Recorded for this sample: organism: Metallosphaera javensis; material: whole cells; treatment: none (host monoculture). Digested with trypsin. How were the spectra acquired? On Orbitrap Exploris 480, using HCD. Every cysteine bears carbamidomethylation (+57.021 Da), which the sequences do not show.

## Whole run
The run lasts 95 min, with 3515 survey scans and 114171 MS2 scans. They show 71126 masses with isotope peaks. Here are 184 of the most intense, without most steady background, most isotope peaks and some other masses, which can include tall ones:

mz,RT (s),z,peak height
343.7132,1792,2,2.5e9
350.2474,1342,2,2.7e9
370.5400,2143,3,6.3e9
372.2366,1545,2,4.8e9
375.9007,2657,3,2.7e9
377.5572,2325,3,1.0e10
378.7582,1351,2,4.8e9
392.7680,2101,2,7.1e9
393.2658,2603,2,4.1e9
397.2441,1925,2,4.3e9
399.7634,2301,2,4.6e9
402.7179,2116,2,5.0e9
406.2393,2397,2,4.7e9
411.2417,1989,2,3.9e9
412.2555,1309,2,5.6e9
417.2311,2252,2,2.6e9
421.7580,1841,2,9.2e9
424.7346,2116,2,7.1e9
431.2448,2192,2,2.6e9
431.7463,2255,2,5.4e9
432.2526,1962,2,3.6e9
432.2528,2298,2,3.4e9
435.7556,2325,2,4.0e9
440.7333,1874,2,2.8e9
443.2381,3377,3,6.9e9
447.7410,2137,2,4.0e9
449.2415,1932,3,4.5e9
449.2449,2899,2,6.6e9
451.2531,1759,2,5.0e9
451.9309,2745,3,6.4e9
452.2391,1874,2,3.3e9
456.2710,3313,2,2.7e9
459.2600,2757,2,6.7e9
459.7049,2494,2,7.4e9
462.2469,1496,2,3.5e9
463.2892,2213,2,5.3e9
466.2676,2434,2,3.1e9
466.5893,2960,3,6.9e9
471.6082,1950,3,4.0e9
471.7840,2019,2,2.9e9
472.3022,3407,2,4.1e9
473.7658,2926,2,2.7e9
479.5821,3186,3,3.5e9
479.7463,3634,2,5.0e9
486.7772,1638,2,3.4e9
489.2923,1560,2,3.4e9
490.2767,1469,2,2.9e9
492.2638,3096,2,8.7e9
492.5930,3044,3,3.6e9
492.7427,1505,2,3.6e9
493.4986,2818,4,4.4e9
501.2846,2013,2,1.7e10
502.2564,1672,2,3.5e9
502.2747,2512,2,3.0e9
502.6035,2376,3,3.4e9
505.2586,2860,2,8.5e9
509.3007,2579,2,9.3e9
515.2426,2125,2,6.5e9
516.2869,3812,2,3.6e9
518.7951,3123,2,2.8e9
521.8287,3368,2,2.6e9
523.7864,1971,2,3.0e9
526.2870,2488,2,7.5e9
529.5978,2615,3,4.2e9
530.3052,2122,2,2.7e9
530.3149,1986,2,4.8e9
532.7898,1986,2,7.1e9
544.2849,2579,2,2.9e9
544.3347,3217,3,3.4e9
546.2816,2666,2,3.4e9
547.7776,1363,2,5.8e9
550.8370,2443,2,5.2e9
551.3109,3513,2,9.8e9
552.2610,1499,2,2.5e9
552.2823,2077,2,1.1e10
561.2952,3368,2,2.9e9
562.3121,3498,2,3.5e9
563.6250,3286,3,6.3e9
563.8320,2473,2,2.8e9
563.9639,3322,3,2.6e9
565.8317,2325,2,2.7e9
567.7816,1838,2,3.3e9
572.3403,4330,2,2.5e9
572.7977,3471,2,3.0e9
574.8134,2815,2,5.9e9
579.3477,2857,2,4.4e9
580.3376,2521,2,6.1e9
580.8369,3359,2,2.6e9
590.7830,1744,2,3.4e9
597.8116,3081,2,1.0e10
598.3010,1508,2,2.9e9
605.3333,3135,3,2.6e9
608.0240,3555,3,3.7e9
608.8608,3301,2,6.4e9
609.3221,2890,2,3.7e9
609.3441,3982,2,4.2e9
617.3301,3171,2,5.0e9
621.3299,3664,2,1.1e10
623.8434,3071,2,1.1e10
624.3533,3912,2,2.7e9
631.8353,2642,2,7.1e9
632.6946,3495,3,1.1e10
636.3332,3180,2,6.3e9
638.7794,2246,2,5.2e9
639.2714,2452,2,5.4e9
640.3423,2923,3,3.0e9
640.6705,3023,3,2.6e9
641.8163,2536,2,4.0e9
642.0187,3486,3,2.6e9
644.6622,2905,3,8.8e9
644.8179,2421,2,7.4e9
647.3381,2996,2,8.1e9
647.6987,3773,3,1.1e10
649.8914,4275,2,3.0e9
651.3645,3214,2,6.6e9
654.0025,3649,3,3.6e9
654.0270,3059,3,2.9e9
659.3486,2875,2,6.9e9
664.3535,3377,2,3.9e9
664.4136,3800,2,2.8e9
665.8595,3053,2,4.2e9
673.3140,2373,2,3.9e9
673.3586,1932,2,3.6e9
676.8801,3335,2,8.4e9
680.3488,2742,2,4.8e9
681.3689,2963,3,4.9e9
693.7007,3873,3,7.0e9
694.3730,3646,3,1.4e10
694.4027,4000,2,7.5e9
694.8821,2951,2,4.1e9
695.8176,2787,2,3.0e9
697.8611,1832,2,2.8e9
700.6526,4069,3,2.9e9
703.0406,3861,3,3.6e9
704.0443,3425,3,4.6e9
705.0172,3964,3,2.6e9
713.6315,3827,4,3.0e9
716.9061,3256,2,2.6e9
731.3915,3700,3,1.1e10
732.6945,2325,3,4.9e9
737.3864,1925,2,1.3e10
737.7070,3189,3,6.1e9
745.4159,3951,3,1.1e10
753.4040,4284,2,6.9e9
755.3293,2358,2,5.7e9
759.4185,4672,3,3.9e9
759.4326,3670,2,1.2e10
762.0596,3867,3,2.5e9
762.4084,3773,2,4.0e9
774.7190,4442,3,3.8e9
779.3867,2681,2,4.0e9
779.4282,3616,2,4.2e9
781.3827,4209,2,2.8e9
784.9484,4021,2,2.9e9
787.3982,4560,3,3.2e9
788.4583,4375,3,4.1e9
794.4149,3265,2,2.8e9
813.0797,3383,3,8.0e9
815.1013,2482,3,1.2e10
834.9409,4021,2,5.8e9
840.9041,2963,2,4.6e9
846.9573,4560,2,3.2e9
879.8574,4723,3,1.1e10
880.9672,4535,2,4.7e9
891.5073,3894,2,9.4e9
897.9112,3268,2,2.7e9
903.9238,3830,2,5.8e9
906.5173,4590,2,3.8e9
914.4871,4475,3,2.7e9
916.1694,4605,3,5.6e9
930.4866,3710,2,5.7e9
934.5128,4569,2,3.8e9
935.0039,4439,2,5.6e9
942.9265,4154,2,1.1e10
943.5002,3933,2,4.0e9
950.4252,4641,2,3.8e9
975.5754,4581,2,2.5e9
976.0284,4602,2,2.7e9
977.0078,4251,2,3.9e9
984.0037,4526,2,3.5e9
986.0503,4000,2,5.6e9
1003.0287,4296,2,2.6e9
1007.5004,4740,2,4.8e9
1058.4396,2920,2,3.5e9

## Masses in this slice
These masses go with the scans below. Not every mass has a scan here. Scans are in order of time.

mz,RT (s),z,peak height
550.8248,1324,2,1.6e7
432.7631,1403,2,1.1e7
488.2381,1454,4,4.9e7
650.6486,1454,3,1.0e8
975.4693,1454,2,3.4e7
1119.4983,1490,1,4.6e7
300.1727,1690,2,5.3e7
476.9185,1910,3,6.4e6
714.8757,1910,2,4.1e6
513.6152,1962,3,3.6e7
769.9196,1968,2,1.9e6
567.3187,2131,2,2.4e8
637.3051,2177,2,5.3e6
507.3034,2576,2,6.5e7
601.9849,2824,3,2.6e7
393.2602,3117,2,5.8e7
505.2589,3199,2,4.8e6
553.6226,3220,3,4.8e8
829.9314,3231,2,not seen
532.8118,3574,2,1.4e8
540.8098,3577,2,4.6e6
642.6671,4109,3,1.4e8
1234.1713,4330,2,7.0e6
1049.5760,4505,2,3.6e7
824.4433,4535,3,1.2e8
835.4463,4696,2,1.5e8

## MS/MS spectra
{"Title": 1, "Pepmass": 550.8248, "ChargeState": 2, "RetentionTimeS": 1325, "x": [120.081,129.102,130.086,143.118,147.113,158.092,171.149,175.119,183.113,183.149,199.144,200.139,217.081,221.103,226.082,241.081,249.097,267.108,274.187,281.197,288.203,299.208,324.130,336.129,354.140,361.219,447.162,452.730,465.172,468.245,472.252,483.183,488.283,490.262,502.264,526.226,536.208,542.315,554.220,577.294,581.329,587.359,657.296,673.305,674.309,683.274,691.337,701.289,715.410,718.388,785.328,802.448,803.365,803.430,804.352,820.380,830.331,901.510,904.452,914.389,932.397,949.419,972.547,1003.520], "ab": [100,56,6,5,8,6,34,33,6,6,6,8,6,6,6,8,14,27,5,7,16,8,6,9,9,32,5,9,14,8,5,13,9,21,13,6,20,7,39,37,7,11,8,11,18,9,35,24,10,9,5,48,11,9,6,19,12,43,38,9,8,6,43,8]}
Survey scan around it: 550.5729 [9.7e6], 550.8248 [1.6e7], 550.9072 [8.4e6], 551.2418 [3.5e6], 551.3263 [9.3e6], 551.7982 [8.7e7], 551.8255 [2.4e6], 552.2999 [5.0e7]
Ranking:
#1 KAVSQVAELR, very strong, 99%
Annotation:
y1 +R 175.119
y2 +L 288.203
y4 +AE 488.283
y6 +QV 715.410
y7 +S 802.448
y8 +V 901.510
y9 +A 972.547
b2 +KA 200.139
b3 +V 299.208
y1-NH3 158.092
b2-NH3 183.113
b3-H2O 281.197
prec-NH3 2+ 542.315

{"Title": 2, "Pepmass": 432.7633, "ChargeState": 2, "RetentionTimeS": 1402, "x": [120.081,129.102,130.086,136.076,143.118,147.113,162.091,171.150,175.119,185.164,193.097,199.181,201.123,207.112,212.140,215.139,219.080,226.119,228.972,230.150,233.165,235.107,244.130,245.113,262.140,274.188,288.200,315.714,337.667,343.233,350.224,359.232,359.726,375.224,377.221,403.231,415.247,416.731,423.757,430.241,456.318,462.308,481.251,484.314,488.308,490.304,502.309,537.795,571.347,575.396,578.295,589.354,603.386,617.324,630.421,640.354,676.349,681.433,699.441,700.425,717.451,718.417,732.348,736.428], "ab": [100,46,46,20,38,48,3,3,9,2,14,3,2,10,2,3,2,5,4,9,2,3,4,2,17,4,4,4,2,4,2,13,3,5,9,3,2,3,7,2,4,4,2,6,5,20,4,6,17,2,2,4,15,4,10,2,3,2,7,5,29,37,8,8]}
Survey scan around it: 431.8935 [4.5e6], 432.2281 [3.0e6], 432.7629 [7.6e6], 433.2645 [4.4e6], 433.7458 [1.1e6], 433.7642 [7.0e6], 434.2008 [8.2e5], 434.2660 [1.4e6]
Ranking:
#1 FSK(me)LLDK, strong, 90%
Annotation:
y1 +K 147.113
y2 +D 262.140
y3 +L 375.224
y4 +L 488.308
y5 +K(me) 630.421
y5 2+ 315.714
y6 +S 717.451
y6 2+ 359.232
b2 +FS 235.107
b3 +K(me) 377.221
b4 +L 490.304
b5 +L 603.386
b6 +D 718.417
y1-H2O 129.102
y1-NH3 130.086
y2-H2O 244.130
y2-NH3 245.113
y6-H2O 699.441
y6-NH3 700.425
y6-H2O 2+ 350.224
a2 207.112
a4 462.308
a5 575.396
prec-H2O 2+ 423.757
int SK(me)-H2O 212.140
int SK(me) 230.150
int SK(me)L 343.233
int SK(me)LL 456.318
int K(me)LLD 484.314
immonium F 120.081

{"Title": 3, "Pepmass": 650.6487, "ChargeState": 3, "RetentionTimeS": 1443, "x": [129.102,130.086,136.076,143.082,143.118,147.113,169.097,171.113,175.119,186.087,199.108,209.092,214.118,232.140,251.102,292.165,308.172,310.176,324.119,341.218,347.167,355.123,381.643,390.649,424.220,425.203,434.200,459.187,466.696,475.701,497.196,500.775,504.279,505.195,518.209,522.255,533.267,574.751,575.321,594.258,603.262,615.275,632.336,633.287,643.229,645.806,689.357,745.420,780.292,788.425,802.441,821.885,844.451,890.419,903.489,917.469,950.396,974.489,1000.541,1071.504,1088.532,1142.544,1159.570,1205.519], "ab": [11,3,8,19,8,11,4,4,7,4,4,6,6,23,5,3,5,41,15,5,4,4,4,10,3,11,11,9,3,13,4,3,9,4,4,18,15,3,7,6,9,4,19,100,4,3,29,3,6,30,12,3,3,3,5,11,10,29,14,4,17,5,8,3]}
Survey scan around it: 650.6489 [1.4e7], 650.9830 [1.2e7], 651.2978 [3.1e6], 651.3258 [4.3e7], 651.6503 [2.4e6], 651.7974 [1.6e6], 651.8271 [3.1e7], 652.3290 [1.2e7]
Ranking:
#1 AVHSSEHSDPTGIVVSDGR, very strong, 99%
Annotation:
y1 +R 175.119
y2 +G 232.140
y3 +D 347.167
y4 +S 434.200
y5 +V 533.267
y6 +V 632.336
y7 +I 745.420
y8 +G 802.441
y9 +T 903.489
y10 +P 1000.541
y10 2+ 500.775
y16 2+ 821.885
y17 2+ +H 890.419
b2 +AV 171.113
b3 +H 308.172
b9 950.396
b9 2+ 475.701
b11 2+ +PT 574.751
b12 +G 1205.519
b12 2+ 603.262
y4-NH3 2+ 209.092
b9-H2O 2+ 466.696
b12-H2O 2+ 594.258
a2 143.118

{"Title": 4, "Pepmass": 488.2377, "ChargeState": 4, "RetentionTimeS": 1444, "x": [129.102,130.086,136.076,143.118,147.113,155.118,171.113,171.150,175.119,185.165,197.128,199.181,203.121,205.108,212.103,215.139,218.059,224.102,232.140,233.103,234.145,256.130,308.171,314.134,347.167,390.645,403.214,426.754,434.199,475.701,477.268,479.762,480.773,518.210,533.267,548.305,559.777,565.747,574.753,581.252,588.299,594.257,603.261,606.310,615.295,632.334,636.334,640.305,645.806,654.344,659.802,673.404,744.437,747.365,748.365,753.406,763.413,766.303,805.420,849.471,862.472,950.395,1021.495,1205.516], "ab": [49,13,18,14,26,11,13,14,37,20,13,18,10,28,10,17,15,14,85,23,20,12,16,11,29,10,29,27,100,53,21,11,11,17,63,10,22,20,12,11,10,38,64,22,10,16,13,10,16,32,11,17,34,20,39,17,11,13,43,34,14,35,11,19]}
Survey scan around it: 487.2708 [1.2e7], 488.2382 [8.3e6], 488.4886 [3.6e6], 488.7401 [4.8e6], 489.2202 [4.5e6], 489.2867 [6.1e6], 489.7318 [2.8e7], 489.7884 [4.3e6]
Same neutral mass as scan 3, at another charge and at about the same time. Recurring here: scan 3's b12, b12 2+, y1, y2, y3, y4, y5 and y6.
Ranking:
#1 AVHSSEHSDPTGIVVSDGR, very strong, 99%
Annotation:
y1 +R 175.119
y2 +G 232.140
y3 +D 347.167
y4 +S 434.199
y5 +V 533.267
y6 +V 632.334
b2 +AV 171.113
b3 +H 308.171
b9 950.395
b9 2+ 475.701
b11 2+ +PT 574.753
b12 +G 1205.516
b12 2+ 603.261
b13 2+ +I 659.802
b11-H2O 2+ 565.747
b12-H2O 2+ 594.257
a2 143.118
int PTG 256.130
int DPT 314.134

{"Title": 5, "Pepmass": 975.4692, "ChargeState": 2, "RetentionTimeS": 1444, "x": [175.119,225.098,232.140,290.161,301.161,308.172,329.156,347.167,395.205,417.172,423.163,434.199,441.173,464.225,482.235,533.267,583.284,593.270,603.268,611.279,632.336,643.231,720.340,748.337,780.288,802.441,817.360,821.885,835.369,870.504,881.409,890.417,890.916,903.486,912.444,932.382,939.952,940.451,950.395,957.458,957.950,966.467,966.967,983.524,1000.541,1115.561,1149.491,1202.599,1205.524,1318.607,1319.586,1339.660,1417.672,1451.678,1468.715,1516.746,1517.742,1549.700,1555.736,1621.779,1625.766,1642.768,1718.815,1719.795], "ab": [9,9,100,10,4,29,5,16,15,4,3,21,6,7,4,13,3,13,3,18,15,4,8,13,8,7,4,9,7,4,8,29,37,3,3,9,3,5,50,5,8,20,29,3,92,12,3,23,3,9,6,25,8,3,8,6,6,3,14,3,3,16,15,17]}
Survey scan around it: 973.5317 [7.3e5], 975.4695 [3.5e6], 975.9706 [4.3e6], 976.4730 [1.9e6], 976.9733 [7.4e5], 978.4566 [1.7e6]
The same neutral mass as scan 3, in a different charge state and at about the same time. Recurring here: that scan's y4, y5, y6, y8, y9, y10, y16 2+ and y17 2+.
Ranking:
#1 AVHSSEHSDPTGIVVSDGR, very strong, 99%
Annotation:
y1 +R 175.119
y2 +G 232.140
y3 +D 347.167
y4 +S 434.199
y5 +V 533.267
y6 +V 632.336
y8 +GI 802.441
y9 +T 903.486
y10 +P 1000.541
y11 +D 1115.561
y12 +S 1202.599
y13 +H 1339.660
y14 +E 1468.715
y15 +S 1555.736
y16 +S 1642.768
y16 2+ 821.885
y17 2+ +H 890.417
y18 2+ +V 939.952
b3 +AVH 308.172
b4 +S 395.205
b5 +S 482.235
b6 +E 611.279
b7 +H 748.337
b8 +S 835.369
b9 +D 950.395
b12 +PTG 1205.524
b12 2+ 603.268
b13 +I 1318.607
b14 +V 1417.672
b15 +V 1516.746
y3-H2O 329.156
y4-NH3 417.172
y10-NH3 983.524
y14-NH3 1451.678
y17-H2O 2+ 881.409
b3-H2O 290.161
b5-H2O 464.225
b6-H2O 593.270
b8-H2O 817.360
b9-H2O 932.382
a6 583.284
a7 720.340
prec-H2O 2+ 966.467
int HS 225.098
int HSSE 441.173
y17 2+ M+1 890.916
y18 2+ M+1 940.451
prec-H2O 2+ M+1 966.967
b15 M+1 1517.742

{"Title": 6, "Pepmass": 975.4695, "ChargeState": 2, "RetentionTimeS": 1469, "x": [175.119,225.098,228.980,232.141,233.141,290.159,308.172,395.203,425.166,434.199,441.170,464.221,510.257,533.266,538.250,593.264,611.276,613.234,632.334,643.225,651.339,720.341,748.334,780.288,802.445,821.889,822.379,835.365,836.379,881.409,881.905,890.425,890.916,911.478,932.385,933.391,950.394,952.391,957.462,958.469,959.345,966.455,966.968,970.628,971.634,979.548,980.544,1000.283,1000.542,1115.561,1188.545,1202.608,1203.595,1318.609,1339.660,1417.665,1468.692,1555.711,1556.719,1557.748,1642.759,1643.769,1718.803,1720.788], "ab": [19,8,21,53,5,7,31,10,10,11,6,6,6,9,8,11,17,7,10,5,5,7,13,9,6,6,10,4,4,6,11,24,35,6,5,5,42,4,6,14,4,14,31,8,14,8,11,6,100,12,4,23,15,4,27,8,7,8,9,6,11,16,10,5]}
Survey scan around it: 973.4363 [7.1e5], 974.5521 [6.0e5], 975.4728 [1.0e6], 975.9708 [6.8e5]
The same neutral mass as scan 3, in a different charge state and at about the same time. The peaks in common include that scan's y2, y4, y5, y6, y8, y10, y16 2+ and y17 2+.
Ranking:
#1 AVHSSEHSDPTGIVVSDGR, very strong, 99%
Annotation:
y1 +R 175.119
y2 +G 232.141
y4 +SD 434.199
y5 +V 533.266
y6 +V 632.334
y8 +GI 802.445
y10 +PT 1000.542
y11 +D 1115.561
y12 +S 1202.608
y13 +H 1339.660
y14 +E 1468.692
y15 +S 1555.711
y16 +S 1642.759
y16 2+ 821.889
y17 2+ +H 890.425
b3 +AVH 308.172
b4 +S 395.203
b6 +SE 611.276
b7 +H 748.334
b8 +S 835.365
b9 +D 950.394
b13 1318.609
b14 +V 1417.665
b17 +VSD 1718.803
y17-H2O 2+ 881.409
y17-NH3 2+ 881.905
b3-H2O 290.159
b5-H2O 464.221
b6-H2O 593.264
b9-H2O 932.385
a7 720.341
prec-H2O 2+ 966.455
prec-NH3 2+ 966.968
int HS 225.098
int HSSE 441.170
b9-H2O M+1 933.391
y15 M+1 1556.719
y16 M+1 1643.769

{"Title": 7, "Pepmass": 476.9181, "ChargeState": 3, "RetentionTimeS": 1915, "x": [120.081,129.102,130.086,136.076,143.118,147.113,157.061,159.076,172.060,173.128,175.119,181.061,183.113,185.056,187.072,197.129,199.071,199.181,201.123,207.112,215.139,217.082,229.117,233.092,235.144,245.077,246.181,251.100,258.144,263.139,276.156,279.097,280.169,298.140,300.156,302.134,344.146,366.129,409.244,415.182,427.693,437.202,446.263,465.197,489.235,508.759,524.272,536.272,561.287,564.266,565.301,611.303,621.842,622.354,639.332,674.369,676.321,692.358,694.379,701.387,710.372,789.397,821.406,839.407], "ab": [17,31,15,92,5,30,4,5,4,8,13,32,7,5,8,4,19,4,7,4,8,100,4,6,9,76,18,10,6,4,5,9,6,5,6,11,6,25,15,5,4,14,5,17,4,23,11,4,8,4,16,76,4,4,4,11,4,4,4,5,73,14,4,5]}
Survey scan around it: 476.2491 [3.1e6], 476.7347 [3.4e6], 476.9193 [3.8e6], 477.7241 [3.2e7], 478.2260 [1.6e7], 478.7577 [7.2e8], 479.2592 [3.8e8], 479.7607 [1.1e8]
Ranking:
#1 GEIIGGVEDVRER, strong, 90%
Annotation:
y1 +R 175.119
y4 2+ +VRE 280.169
y9 2+ 508.759
y10 2+ +I 565.301
y11 2+ +I 621.842
b2 +GE 187.072
b3 +I 300.156
a2 159.076
Probable co-eluting peptide: DEVSDYVK (2+), giving y1 147.113, b2 245.077, y2 246.181, b3 344.146, y3 409.244, y4 524.272, y5 611.303, y6 710.372

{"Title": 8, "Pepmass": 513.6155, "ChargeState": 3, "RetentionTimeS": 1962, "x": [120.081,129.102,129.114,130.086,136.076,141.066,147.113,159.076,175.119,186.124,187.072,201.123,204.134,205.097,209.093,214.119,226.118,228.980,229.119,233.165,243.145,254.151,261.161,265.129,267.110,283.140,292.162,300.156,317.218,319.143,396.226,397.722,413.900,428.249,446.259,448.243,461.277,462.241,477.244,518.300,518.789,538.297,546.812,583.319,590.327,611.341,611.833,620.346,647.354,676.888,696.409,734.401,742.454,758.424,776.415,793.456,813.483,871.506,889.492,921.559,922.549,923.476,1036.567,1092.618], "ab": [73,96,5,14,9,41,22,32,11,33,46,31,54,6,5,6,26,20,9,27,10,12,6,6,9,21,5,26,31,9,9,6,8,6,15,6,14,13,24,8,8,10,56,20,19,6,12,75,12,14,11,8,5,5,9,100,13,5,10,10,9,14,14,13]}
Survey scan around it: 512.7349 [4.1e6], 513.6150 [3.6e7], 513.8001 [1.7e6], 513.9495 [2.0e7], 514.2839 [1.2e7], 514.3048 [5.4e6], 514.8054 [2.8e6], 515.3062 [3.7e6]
Ranking:
#1 ADLFGNKPLHEIGK, very strong, 99%
Annotation:
y1 +K 147.113
y2 +G 204.134
y3 +I 317.218
y4 +E 446.259
y5 +H 583.319
y5 2+ 292.162
y6 +L 696.409
y7 +P 793.456
y8 +K 921.559
y8 2+ 461.277
y9 2+ +N 518.300
y10 +G 1092.618
y10 2+ 546.812
y11 2+ +F 620.346
y11 3+ 413.900
y12 2+ +L 676.888
y13 2+ +D 734.401
b2 +AD 187.072
b3 +L 300.156
y1-H2O 129.102
y1-NH3 130.086
y2-H2O 186.124
y4-H2O 428.249
y11-H2O 2+ 611.341
y11-NH3 2+ 611.833
a2 159.076
int DL-CO 201.123
int FG 205.097
int DL 229.119
int LF-CO 233.165
int NK 243.145
int LF 261.161
int HE 267.110
int FGN 319.143
int PLHE 477.244
int PLHEI 590.327
int PLHEIG 647.354
immonium F 120.081

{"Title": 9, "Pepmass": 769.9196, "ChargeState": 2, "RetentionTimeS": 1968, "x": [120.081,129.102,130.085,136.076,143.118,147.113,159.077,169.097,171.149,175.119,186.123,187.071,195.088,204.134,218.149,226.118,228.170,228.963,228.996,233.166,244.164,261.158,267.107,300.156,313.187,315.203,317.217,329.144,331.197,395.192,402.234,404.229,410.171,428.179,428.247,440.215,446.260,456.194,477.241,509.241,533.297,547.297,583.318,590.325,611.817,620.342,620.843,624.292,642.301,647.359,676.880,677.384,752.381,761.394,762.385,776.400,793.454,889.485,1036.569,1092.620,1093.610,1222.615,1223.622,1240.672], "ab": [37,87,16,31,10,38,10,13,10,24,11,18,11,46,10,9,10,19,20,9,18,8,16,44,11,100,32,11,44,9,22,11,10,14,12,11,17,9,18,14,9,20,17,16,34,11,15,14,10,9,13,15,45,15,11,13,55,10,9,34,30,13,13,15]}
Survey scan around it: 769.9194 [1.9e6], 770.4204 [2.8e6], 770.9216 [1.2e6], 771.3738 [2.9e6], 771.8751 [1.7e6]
Same neutral mass as scan 8, in a different charge state and at about the same time. Shared peaks include that scan's y2, y3, y4, y5, y7, y10, y11 2+ and y12 2+.
Ranking:
#1 ADLFGNKPLHEIGK, very strong, 99%
Annotation:
y1 +K 147.113
y2 +G 204.134
y3 +I 317.217
y4 +E 446.260
y5 +H 583.318
y7 +PL 793.454
y10 +GNK 1092.620
y11 2+ +F 620.342
y12 2+ +L 676.880
b2 +AD 187.071
b3 +L 300.156
b10 2+ 547.297
b11 +E 1222.615
b11 2+ 611.817
y1-H2O 129.102
y1-NH3 130.085
y2-H2O 186.123
y4-H2O 428.247
a2 159.077
prec-NH3 2+ 761.394
int PLHE 477.241
int PLHEI 590.325
immonium F 120.081
y11 2+ M+1 620.843
y12 2+ M+1 677.384
b11 M+1 1223.622

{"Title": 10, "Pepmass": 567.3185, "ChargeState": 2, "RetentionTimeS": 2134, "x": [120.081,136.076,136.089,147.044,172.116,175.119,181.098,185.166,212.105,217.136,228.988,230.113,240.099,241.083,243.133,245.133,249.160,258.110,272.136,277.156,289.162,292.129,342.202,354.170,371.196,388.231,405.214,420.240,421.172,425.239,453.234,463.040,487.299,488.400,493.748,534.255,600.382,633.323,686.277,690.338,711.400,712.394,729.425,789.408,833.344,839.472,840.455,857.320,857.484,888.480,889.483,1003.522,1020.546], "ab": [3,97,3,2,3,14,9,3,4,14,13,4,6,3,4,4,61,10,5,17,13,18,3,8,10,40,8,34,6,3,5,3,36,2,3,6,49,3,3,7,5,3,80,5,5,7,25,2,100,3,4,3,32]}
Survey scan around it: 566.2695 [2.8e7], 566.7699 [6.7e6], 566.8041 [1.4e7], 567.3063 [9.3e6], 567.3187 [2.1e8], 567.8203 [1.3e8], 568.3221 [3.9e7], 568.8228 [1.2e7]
Ranking: no peptide assigned

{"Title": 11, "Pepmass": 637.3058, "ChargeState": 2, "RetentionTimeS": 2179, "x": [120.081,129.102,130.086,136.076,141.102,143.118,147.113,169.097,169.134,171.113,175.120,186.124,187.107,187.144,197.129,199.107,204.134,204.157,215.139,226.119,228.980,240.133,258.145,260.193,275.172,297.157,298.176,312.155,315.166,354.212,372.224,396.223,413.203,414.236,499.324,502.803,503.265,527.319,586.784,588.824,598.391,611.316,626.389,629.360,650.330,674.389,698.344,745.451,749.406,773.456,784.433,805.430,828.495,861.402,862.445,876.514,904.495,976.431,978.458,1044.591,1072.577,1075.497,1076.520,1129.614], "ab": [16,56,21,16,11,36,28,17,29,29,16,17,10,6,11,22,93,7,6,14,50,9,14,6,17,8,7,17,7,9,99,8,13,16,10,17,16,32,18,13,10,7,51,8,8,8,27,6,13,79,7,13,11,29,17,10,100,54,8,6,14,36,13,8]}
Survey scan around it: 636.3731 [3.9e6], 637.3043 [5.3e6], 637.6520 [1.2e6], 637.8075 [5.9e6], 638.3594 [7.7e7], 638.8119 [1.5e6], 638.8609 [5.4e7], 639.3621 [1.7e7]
Ranking:
#1 TPVDYSTTFSR, very strong, 99%
Annotation:
y1 +R 175.120
y5 611.316
y6 +S 698.344
y7 +Y 861.402
y8 +D 976.431
y9 +V 1075.497
y10 2+ +P 586.784
b2 +TP 199.107
b3 +V 298.176
b4 +D 413.203
y5-H2O 2+ 297.157
a2 171.113
int PVD 312.155
immonium F 120.081
immonium Y 136.076

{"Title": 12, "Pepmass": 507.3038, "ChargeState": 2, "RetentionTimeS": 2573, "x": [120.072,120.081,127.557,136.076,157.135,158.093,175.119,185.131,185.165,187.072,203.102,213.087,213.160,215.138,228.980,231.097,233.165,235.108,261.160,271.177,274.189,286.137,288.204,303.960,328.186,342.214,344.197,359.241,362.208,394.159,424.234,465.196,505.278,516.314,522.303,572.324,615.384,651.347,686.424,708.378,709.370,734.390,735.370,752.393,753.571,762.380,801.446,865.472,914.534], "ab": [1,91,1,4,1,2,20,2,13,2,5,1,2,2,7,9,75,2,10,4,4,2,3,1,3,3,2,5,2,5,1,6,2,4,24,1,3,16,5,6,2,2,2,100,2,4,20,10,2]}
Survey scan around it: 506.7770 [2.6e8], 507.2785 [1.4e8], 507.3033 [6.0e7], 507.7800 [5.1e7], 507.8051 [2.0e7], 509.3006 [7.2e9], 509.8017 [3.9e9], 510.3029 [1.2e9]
Ranking:
#1 VIDAVIEVR, very strong, 99%
Annotation:
y1 +R 175.119
y2 +V 274.189
y4 +IE 516.314
y5 +V 615.384
y6 +A 686.424
y7 +D 801.446
y8 +I 914.534
b2 +VI 213.160
b3 +D 328.186
y1-NH3 158.093
a2 185.165

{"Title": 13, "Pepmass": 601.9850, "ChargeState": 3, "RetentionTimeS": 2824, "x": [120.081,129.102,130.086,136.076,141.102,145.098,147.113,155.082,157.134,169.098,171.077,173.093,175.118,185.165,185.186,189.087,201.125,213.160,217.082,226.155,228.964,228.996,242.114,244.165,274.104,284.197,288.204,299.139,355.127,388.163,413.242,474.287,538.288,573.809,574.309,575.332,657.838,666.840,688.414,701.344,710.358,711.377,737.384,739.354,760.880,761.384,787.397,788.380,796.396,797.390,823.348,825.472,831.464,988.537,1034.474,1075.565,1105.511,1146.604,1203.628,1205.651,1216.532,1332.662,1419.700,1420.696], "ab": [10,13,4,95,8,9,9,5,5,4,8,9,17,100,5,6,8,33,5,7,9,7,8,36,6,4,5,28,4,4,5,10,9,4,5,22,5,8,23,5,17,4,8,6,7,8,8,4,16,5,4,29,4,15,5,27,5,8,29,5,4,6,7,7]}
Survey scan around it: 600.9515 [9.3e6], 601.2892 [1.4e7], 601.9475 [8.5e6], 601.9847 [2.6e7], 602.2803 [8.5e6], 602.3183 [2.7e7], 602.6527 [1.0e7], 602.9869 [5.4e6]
Ranking:
#1 VIATSEGASYHLTWLR, very strong, 99%
Annotation:
y1 +R 175.118
y2 +L 288.204
y3 +W 474.287
y4 +T 575.332
y5 +L 688.414
y6 +H 825.472
y6 2+ 413.242
y7 +Y 988.537
y8 +S 1075.565
y8 2+ 538.288
y9 +A 1146.604
y9 2+ 573.809
y10 +G 1203.628
y11 +E 1332.662
y11 2+ 666.840
y12 +S 1419.700
y12 2+ 710.358
y13 2+ +T 760.880
y14 2+ +A 796.396
b2 +VI 213.160
b3 +A 284.197
y11-H2O 2+ 657.838
y12-H2O 2+ 701.344
y14-H2O 2+ 787.397
a2 185.165
int AT-CO 145.098
int AT-H2O 155.082
int TS-H2O 171.077
int AT 173.093
int TS 189.087
int SE 217.082
int SEG 274.104
int SYH 388.163
immonium Y 136.076
y9 2+ M+1 574.309
y13 2+ M+1 761.384
y12 M+1 1420.696

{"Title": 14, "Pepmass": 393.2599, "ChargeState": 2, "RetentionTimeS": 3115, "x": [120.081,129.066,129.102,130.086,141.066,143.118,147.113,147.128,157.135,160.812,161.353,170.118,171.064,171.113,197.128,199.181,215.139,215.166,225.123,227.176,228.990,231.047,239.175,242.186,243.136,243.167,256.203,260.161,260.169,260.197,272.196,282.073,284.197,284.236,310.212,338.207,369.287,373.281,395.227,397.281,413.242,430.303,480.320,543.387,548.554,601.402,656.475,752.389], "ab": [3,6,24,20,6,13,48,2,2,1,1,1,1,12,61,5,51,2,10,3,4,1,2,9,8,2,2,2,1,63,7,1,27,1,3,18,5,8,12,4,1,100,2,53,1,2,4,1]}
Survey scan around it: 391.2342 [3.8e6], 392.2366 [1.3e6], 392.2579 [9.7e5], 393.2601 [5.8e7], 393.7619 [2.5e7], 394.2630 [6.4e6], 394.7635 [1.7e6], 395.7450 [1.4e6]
Ranking:
#1 ELLGILK, strong, 95%
Annotation:
y1 +K 147.113
y2 +L 260.197
y3 +I 373.281
y4 +G 430.303
y5 +L 543.387
y5 2+ 272.196
y6 +L 656.475
b2 +EL 243.136
b4 +LG 413.242
y1-H2O 129.102
y1-NH3 130.086
y2-H2O 242.186
b2-H2O 225.123
b3-H2O 338.207
b4-H2O 395.227
a2 215.139
int LG-CO 143.118
int LG 171.113
int LL-CO 199.181
int LL 227.176
int LLG 284.197
int LLGI 397.281

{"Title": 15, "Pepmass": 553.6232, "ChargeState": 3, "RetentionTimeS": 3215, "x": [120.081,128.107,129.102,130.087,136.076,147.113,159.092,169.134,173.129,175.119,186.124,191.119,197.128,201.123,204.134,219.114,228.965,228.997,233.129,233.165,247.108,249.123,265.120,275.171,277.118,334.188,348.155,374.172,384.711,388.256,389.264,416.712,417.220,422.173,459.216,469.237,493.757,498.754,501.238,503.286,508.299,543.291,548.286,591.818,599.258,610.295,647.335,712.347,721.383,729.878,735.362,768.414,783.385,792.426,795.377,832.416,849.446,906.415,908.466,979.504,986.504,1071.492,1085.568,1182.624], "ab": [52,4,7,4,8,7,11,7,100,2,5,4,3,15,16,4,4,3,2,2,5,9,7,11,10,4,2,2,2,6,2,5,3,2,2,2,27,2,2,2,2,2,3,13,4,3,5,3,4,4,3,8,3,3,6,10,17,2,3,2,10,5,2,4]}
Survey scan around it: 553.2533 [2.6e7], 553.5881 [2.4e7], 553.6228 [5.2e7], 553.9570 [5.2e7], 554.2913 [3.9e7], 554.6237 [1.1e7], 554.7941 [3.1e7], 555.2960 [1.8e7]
Ranking:
#1 SLFEPVHGAAFDIAGK, very strong, 99%
Annotation:
y1 +K 147.113
y2 +G 204.134
y3 +A 275.171
y4 +I 388.256
y5 +D 503.286
y7 +AF 721.383
y8 +A 792.426
y9 +G 849.446
y10 +H 986.504
y10 2+ 493.757
y11 +V 1085.568
y11 2+ 543.291
y12 +P 1182.624
y12 2+ 591.818
y14 2+ +FE 729.878
b2 +SL 201.123
y1-H2O 129.102
y1-NH3 130.087
y2-H2O 186.124
y9-NH3 832.416
y9-NH3 2+ 416.712
y13-H2O 2+ 647.335
a2 173.129
int PV-CO 169.134
int AF-CO 191.119
int PV 197.128
int AF 219.114
int FE-CO 249.123
int FE 277.118
int PVH 334.188
int FEP 374.172
immonium F 120.081

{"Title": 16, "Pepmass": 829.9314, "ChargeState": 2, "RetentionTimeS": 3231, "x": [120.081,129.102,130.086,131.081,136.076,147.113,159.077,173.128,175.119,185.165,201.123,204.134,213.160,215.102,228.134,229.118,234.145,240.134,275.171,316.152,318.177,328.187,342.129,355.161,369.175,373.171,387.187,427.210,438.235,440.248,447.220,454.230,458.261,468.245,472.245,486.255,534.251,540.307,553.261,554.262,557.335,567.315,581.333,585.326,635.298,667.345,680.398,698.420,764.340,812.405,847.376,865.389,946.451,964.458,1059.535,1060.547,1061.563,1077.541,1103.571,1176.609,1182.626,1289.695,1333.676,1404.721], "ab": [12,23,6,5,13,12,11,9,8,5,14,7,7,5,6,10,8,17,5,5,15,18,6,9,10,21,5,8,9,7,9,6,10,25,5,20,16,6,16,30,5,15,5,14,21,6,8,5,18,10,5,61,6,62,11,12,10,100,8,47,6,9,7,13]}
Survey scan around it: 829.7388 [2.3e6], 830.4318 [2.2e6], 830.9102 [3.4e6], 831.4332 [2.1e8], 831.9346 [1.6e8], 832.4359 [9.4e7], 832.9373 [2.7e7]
The same neutral mass as scan 15, in a different charge state and at about the same time. The peaks in common include scan 15's b2, y1, y2, y3 and y12.
Ranking:
#1 SLFEPVHGAAFDIAGK, strong, 90%
Annotation:
y1 +K 147.113
y2 +G 204.134
y3 +A 275.171
y12 1182.626
b2 +SL 201.123
y1-H2O 129.102
y1-NH3 130.086
y5-NH3 486.255
a2 173.128
immonium F 120.081

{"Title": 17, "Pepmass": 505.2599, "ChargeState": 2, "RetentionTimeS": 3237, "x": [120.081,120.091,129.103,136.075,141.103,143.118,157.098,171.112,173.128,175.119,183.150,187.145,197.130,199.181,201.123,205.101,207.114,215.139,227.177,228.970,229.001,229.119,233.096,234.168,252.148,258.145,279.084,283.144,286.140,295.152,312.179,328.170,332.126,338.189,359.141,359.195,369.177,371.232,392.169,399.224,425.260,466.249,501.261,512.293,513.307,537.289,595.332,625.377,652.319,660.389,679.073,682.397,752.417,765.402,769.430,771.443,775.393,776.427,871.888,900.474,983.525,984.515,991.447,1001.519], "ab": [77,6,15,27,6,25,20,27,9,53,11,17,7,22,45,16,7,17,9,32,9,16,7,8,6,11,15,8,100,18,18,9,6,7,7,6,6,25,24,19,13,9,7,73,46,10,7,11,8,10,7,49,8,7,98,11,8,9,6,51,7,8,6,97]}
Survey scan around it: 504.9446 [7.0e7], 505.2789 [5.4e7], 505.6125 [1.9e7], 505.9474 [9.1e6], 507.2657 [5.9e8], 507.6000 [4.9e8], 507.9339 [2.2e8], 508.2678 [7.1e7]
Ranking: no confident match

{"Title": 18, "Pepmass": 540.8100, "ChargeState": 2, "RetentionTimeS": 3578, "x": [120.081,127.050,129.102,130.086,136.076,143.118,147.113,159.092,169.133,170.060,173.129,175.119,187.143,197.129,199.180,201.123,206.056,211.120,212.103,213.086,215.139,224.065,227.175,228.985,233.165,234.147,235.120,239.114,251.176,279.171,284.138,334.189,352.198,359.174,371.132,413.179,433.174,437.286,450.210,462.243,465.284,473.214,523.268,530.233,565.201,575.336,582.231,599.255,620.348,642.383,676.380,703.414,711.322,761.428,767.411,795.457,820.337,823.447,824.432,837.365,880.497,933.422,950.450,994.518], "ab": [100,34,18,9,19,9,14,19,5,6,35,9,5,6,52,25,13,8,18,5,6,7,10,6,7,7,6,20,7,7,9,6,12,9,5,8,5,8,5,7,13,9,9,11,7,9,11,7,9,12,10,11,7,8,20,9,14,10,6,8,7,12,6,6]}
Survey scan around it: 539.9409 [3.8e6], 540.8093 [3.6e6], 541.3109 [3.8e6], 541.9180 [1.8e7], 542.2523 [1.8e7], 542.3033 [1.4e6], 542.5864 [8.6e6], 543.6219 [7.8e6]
Ranking:
#1 SLIFAM(ox)GVVK, strong, 90%
Annotation:
y1 +K 147.113
y6 620.348
y7 +F 767.411
y8 +I 880.497
b2 +SL 201.123
y1-H2O 129.102
y1-NH3 130.086
y7-CH4SO 703.414
a2 173.129
immonium F 120.081

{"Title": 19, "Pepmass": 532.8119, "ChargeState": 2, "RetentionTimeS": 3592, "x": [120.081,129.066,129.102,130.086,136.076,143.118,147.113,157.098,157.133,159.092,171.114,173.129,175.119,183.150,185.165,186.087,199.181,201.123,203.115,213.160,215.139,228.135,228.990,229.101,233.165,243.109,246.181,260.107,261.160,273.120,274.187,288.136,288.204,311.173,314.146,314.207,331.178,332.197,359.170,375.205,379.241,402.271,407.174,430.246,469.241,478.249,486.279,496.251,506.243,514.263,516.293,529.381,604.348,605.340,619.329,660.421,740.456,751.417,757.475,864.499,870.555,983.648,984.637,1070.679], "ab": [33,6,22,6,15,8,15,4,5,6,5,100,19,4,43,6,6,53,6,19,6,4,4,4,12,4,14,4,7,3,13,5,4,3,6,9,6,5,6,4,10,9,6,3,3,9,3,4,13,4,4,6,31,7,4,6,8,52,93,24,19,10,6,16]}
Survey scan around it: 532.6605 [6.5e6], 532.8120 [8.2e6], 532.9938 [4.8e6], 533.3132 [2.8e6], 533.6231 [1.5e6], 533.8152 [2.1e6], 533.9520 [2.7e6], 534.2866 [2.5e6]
Relative to scan 18, the neutral mass is about 16.00 Da lighter. Shared peaks include that scan's b2 and y1. Moved by the same mass: that scan's y6 to 604.348, y7 to 751.417, y8 to 864.499.
Ranking:
#1 SLIFAMGVVK, very strong, 99%
Annotation:
y1 +K 147.113
y2 +V 246.181
y4 +GV 402.271
y6 +AM 604.348
y7 +F 751.417
y8 +I 864.499
b2 +SL 201.123
b3 +I 314.207
y1-H2O 129.102
y1-NH3 130.086
a2 173.129
int GV 157.098
int IF-CO 233.165
int AMG 260.107
int IF 261.160
int MGV 288.136
int IFA 332.197
int FAMG 407.174
immonium F 120.081
Probable co-eluting peptide: VLAGGQSLIPMLKLR (3+), giving y1 175.119, b2 213.160, y2 288.204, y4 529.381, y5 660.421, y6 757.475, y7 870.555, y8 983.648, y9 1070.679

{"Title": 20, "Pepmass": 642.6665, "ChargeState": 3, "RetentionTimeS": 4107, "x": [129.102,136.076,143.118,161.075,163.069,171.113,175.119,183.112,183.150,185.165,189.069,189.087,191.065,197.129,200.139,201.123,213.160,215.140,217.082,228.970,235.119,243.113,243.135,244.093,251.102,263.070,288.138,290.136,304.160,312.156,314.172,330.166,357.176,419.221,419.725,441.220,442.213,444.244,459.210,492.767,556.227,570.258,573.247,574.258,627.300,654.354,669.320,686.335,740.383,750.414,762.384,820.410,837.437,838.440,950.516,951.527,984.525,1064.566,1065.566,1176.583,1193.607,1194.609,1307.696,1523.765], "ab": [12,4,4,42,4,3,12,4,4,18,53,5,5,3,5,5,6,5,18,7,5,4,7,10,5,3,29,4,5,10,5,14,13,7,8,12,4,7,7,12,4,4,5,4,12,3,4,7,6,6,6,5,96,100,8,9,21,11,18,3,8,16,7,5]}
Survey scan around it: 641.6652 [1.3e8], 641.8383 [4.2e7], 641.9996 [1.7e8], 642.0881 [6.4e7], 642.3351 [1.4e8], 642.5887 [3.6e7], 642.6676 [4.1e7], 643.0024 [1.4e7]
Ranking: unidentified

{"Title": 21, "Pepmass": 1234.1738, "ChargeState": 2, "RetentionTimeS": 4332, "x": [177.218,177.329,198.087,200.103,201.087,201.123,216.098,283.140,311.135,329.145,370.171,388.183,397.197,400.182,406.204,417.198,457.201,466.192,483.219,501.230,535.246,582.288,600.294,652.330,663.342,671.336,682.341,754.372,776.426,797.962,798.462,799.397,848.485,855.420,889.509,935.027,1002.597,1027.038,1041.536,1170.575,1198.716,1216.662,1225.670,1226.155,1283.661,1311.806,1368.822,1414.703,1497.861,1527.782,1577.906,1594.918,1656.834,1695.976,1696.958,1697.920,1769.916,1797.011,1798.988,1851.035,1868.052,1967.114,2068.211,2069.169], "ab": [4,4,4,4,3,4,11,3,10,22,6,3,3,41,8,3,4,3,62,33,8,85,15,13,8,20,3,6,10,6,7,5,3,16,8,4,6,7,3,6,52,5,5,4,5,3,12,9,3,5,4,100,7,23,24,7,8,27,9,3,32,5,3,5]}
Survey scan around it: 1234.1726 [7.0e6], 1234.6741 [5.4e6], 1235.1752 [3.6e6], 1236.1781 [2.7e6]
Ranking:
#1 (ac)-ASQATVATTPEGIPVIILKEGSSR, very strong, 99%
Annotation:
y4 406.204
y5 +E 535.246
y6 +K 663.342
y7 +L 776.426
y8 +I 889.509
y9 +I 1002.597
y11 +PV 1198.716
y12 +I 1311.806
y13 +G 1368.822
y14 +E 1497.861
y15 +P 1594.918
y15 2+ 797.962
y16 +T 1695.976
y16 2+ 848.485
y17 +T 1797.011
y18 +A 1868.052
y19 +V 1967.114
b2 +(ac)-AS 201.087
b3 +Q 329.145
b4 +A 400.182
b5 +T 501.230
b6 +V 600.294
b7 +A 671.336
y18-NH3 1851.035
b3-H2O 311.135
b5-H2O 483.219
b6-H2O 582.288
b8-H2O 754.372
b9-H2O 855.420
prec-NH3 2+ 1225.670
int SQ-H2O 198.087
int QA 200.103
int TV 201.123
int SQ 216.098
int SQAT 388.183
y15 2+ M+1 798.462

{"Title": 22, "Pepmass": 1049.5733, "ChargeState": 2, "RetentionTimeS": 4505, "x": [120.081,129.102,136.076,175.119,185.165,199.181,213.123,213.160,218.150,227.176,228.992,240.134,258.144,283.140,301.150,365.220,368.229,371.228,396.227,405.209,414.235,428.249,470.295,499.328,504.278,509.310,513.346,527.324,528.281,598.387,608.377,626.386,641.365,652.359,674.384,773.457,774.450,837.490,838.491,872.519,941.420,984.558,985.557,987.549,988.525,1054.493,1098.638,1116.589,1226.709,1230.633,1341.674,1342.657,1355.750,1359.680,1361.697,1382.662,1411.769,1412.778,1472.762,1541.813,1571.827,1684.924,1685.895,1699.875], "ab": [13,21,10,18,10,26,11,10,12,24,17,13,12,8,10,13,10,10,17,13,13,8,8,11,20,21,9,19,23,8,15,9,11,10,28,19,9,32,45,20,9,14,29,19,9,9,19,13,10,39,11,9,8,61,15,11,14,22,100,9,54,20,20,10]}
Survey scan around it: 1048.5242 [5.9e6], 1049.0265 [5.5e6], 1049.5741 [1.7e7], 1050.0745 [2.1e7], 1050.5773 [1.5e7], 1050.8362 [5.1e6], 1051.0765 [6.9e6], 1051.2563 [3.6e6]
Ranking:
#1 GVGSLLVARDEEVVGIVTER, strong, 90%
Annotation:
y1 +R 175.119
y3 +TE 405.209
y4 +V 504.278
y6 +GI 674.384
y7 +V 773.457
y8 +V 872.519
y13 1472.762
y14 +V 1571.827
y15 +L 1684.924
b4 301.150
b5 +L 414.235
b6 +L 527.324
b7 +V 626.386
b4-H2O 283.140
b5-H2O 396.227
b6-H2O 509.310
b7-H2O 608.377
a2 129.102
a6 499.328
int GSL-H2O 240.134
int GSL 258.144
int GSLL 371.228

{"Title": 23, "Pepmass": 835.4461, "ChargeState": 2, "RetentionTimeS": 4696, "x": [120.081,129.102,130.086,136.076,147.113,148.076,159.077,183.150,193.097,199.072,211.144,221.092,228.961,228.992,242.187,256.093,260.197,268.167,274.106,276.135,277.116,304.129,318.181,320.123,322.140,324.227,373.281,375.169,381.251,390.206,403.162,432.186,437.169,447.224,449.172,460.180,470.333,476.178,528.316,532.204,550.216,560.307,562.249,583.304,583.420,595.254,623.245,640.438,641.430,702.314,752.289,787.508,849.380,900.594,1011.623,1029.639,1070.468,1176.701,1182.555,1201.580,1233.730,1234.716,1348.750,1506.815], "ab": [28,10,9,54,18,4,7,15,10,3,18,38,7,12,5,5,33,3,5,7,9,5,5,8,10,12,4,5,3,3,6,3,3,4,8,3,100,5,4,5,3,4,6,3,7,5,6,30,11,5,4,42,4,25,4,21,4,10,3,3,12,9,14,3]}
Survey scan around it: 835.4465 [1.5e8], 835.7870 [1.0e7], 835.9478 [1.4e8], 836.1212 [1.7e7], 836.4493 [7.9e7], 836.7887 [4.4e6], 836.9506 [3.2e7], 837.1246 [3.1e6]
Ranking:
#1 YGTN(deam)GFELFGLPILK, very strong, 99%
Annotation:
y1 +K 147.113
y2 +L 260.197
y3 +I 373.281
y4 +P 470.333
y5 +L 583.420
y6 +G 640.438
y7 +F 787.508
y8 +L 900.594
y9 +E 1029.639
y10 +F 1176.701
y11 +G 1233.730
y12 +N(deam) 1348.750
y14 +GT 1506.815
b2 +YG 221.092
b3 +T 322.140
b4 +N(deam) 437.169
y1-H2O 129.102
y1-NH3 130.086
y2-H2O 242.187
y9-H2O 1011.623
b3-H2O 304.129
b5-H2O 476.178
b6-H2O 623.245
b7-H2O 752.289
b11-H2O 1182.555
a2 193.097
int GT 159.077
int LP-CO 183.150
int LP 211.144
int GTN(deam)-H2O 256.093
int GLP 268.167
int GTN(deam) 274.106
int FE 277.116
int LFG 318.181
int N(deam)GF 320.123
int LPI 324.227
int GLPI 381.251
int GFEL 447.224
immonium F 120.081
immonium Y 136.076

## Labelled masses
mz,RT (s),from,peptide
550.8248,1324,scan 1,KAVSQVAELR
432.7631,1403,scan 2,FSK(me)LLDK
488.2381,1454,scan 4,AVHSSEHSDPTGIVVSDGR
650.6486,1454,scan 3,AVHSSEHSDPTGIVVSDGR
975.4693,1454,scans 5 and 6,AVHSSEHSDPTGIVVSDGR
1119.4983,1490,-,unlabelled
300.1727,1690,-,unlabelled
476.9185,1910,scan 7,GEIIGGVEDVRER
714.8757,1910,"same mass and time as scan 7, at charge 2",GEIIGGVEDVRER
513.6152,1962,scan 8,ADLFGNKPLHEIGK
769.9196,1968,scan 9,ADLFGNKPLHEIGK
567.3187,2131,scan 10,unlabelled
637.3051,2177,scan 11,TPVDYSTTFSR
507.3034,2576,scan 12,VIDAVIEVR
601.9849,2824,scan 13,VIATSEGASYHLTWLR
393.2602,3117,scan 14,ELLGILK
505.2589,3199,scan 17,unlabelled
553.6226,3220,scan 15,SLFEPVHGAAFDIAGK
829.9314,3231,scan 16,SLFEPVHGAAFDIAGK
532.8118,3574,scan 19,SLIFAMGVVK
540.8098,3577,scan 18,SLIFAM(ox)GVVK
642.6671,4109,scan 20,unlabelled
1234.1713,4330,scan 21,(ac)-ASQATVATTPEGIPVIILKEGSSR
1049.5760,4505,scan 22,GVGSLLVARDEEVVGIVTER
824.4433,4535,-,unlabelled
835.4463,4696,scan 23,YGTN(deam)GFELFGLPILK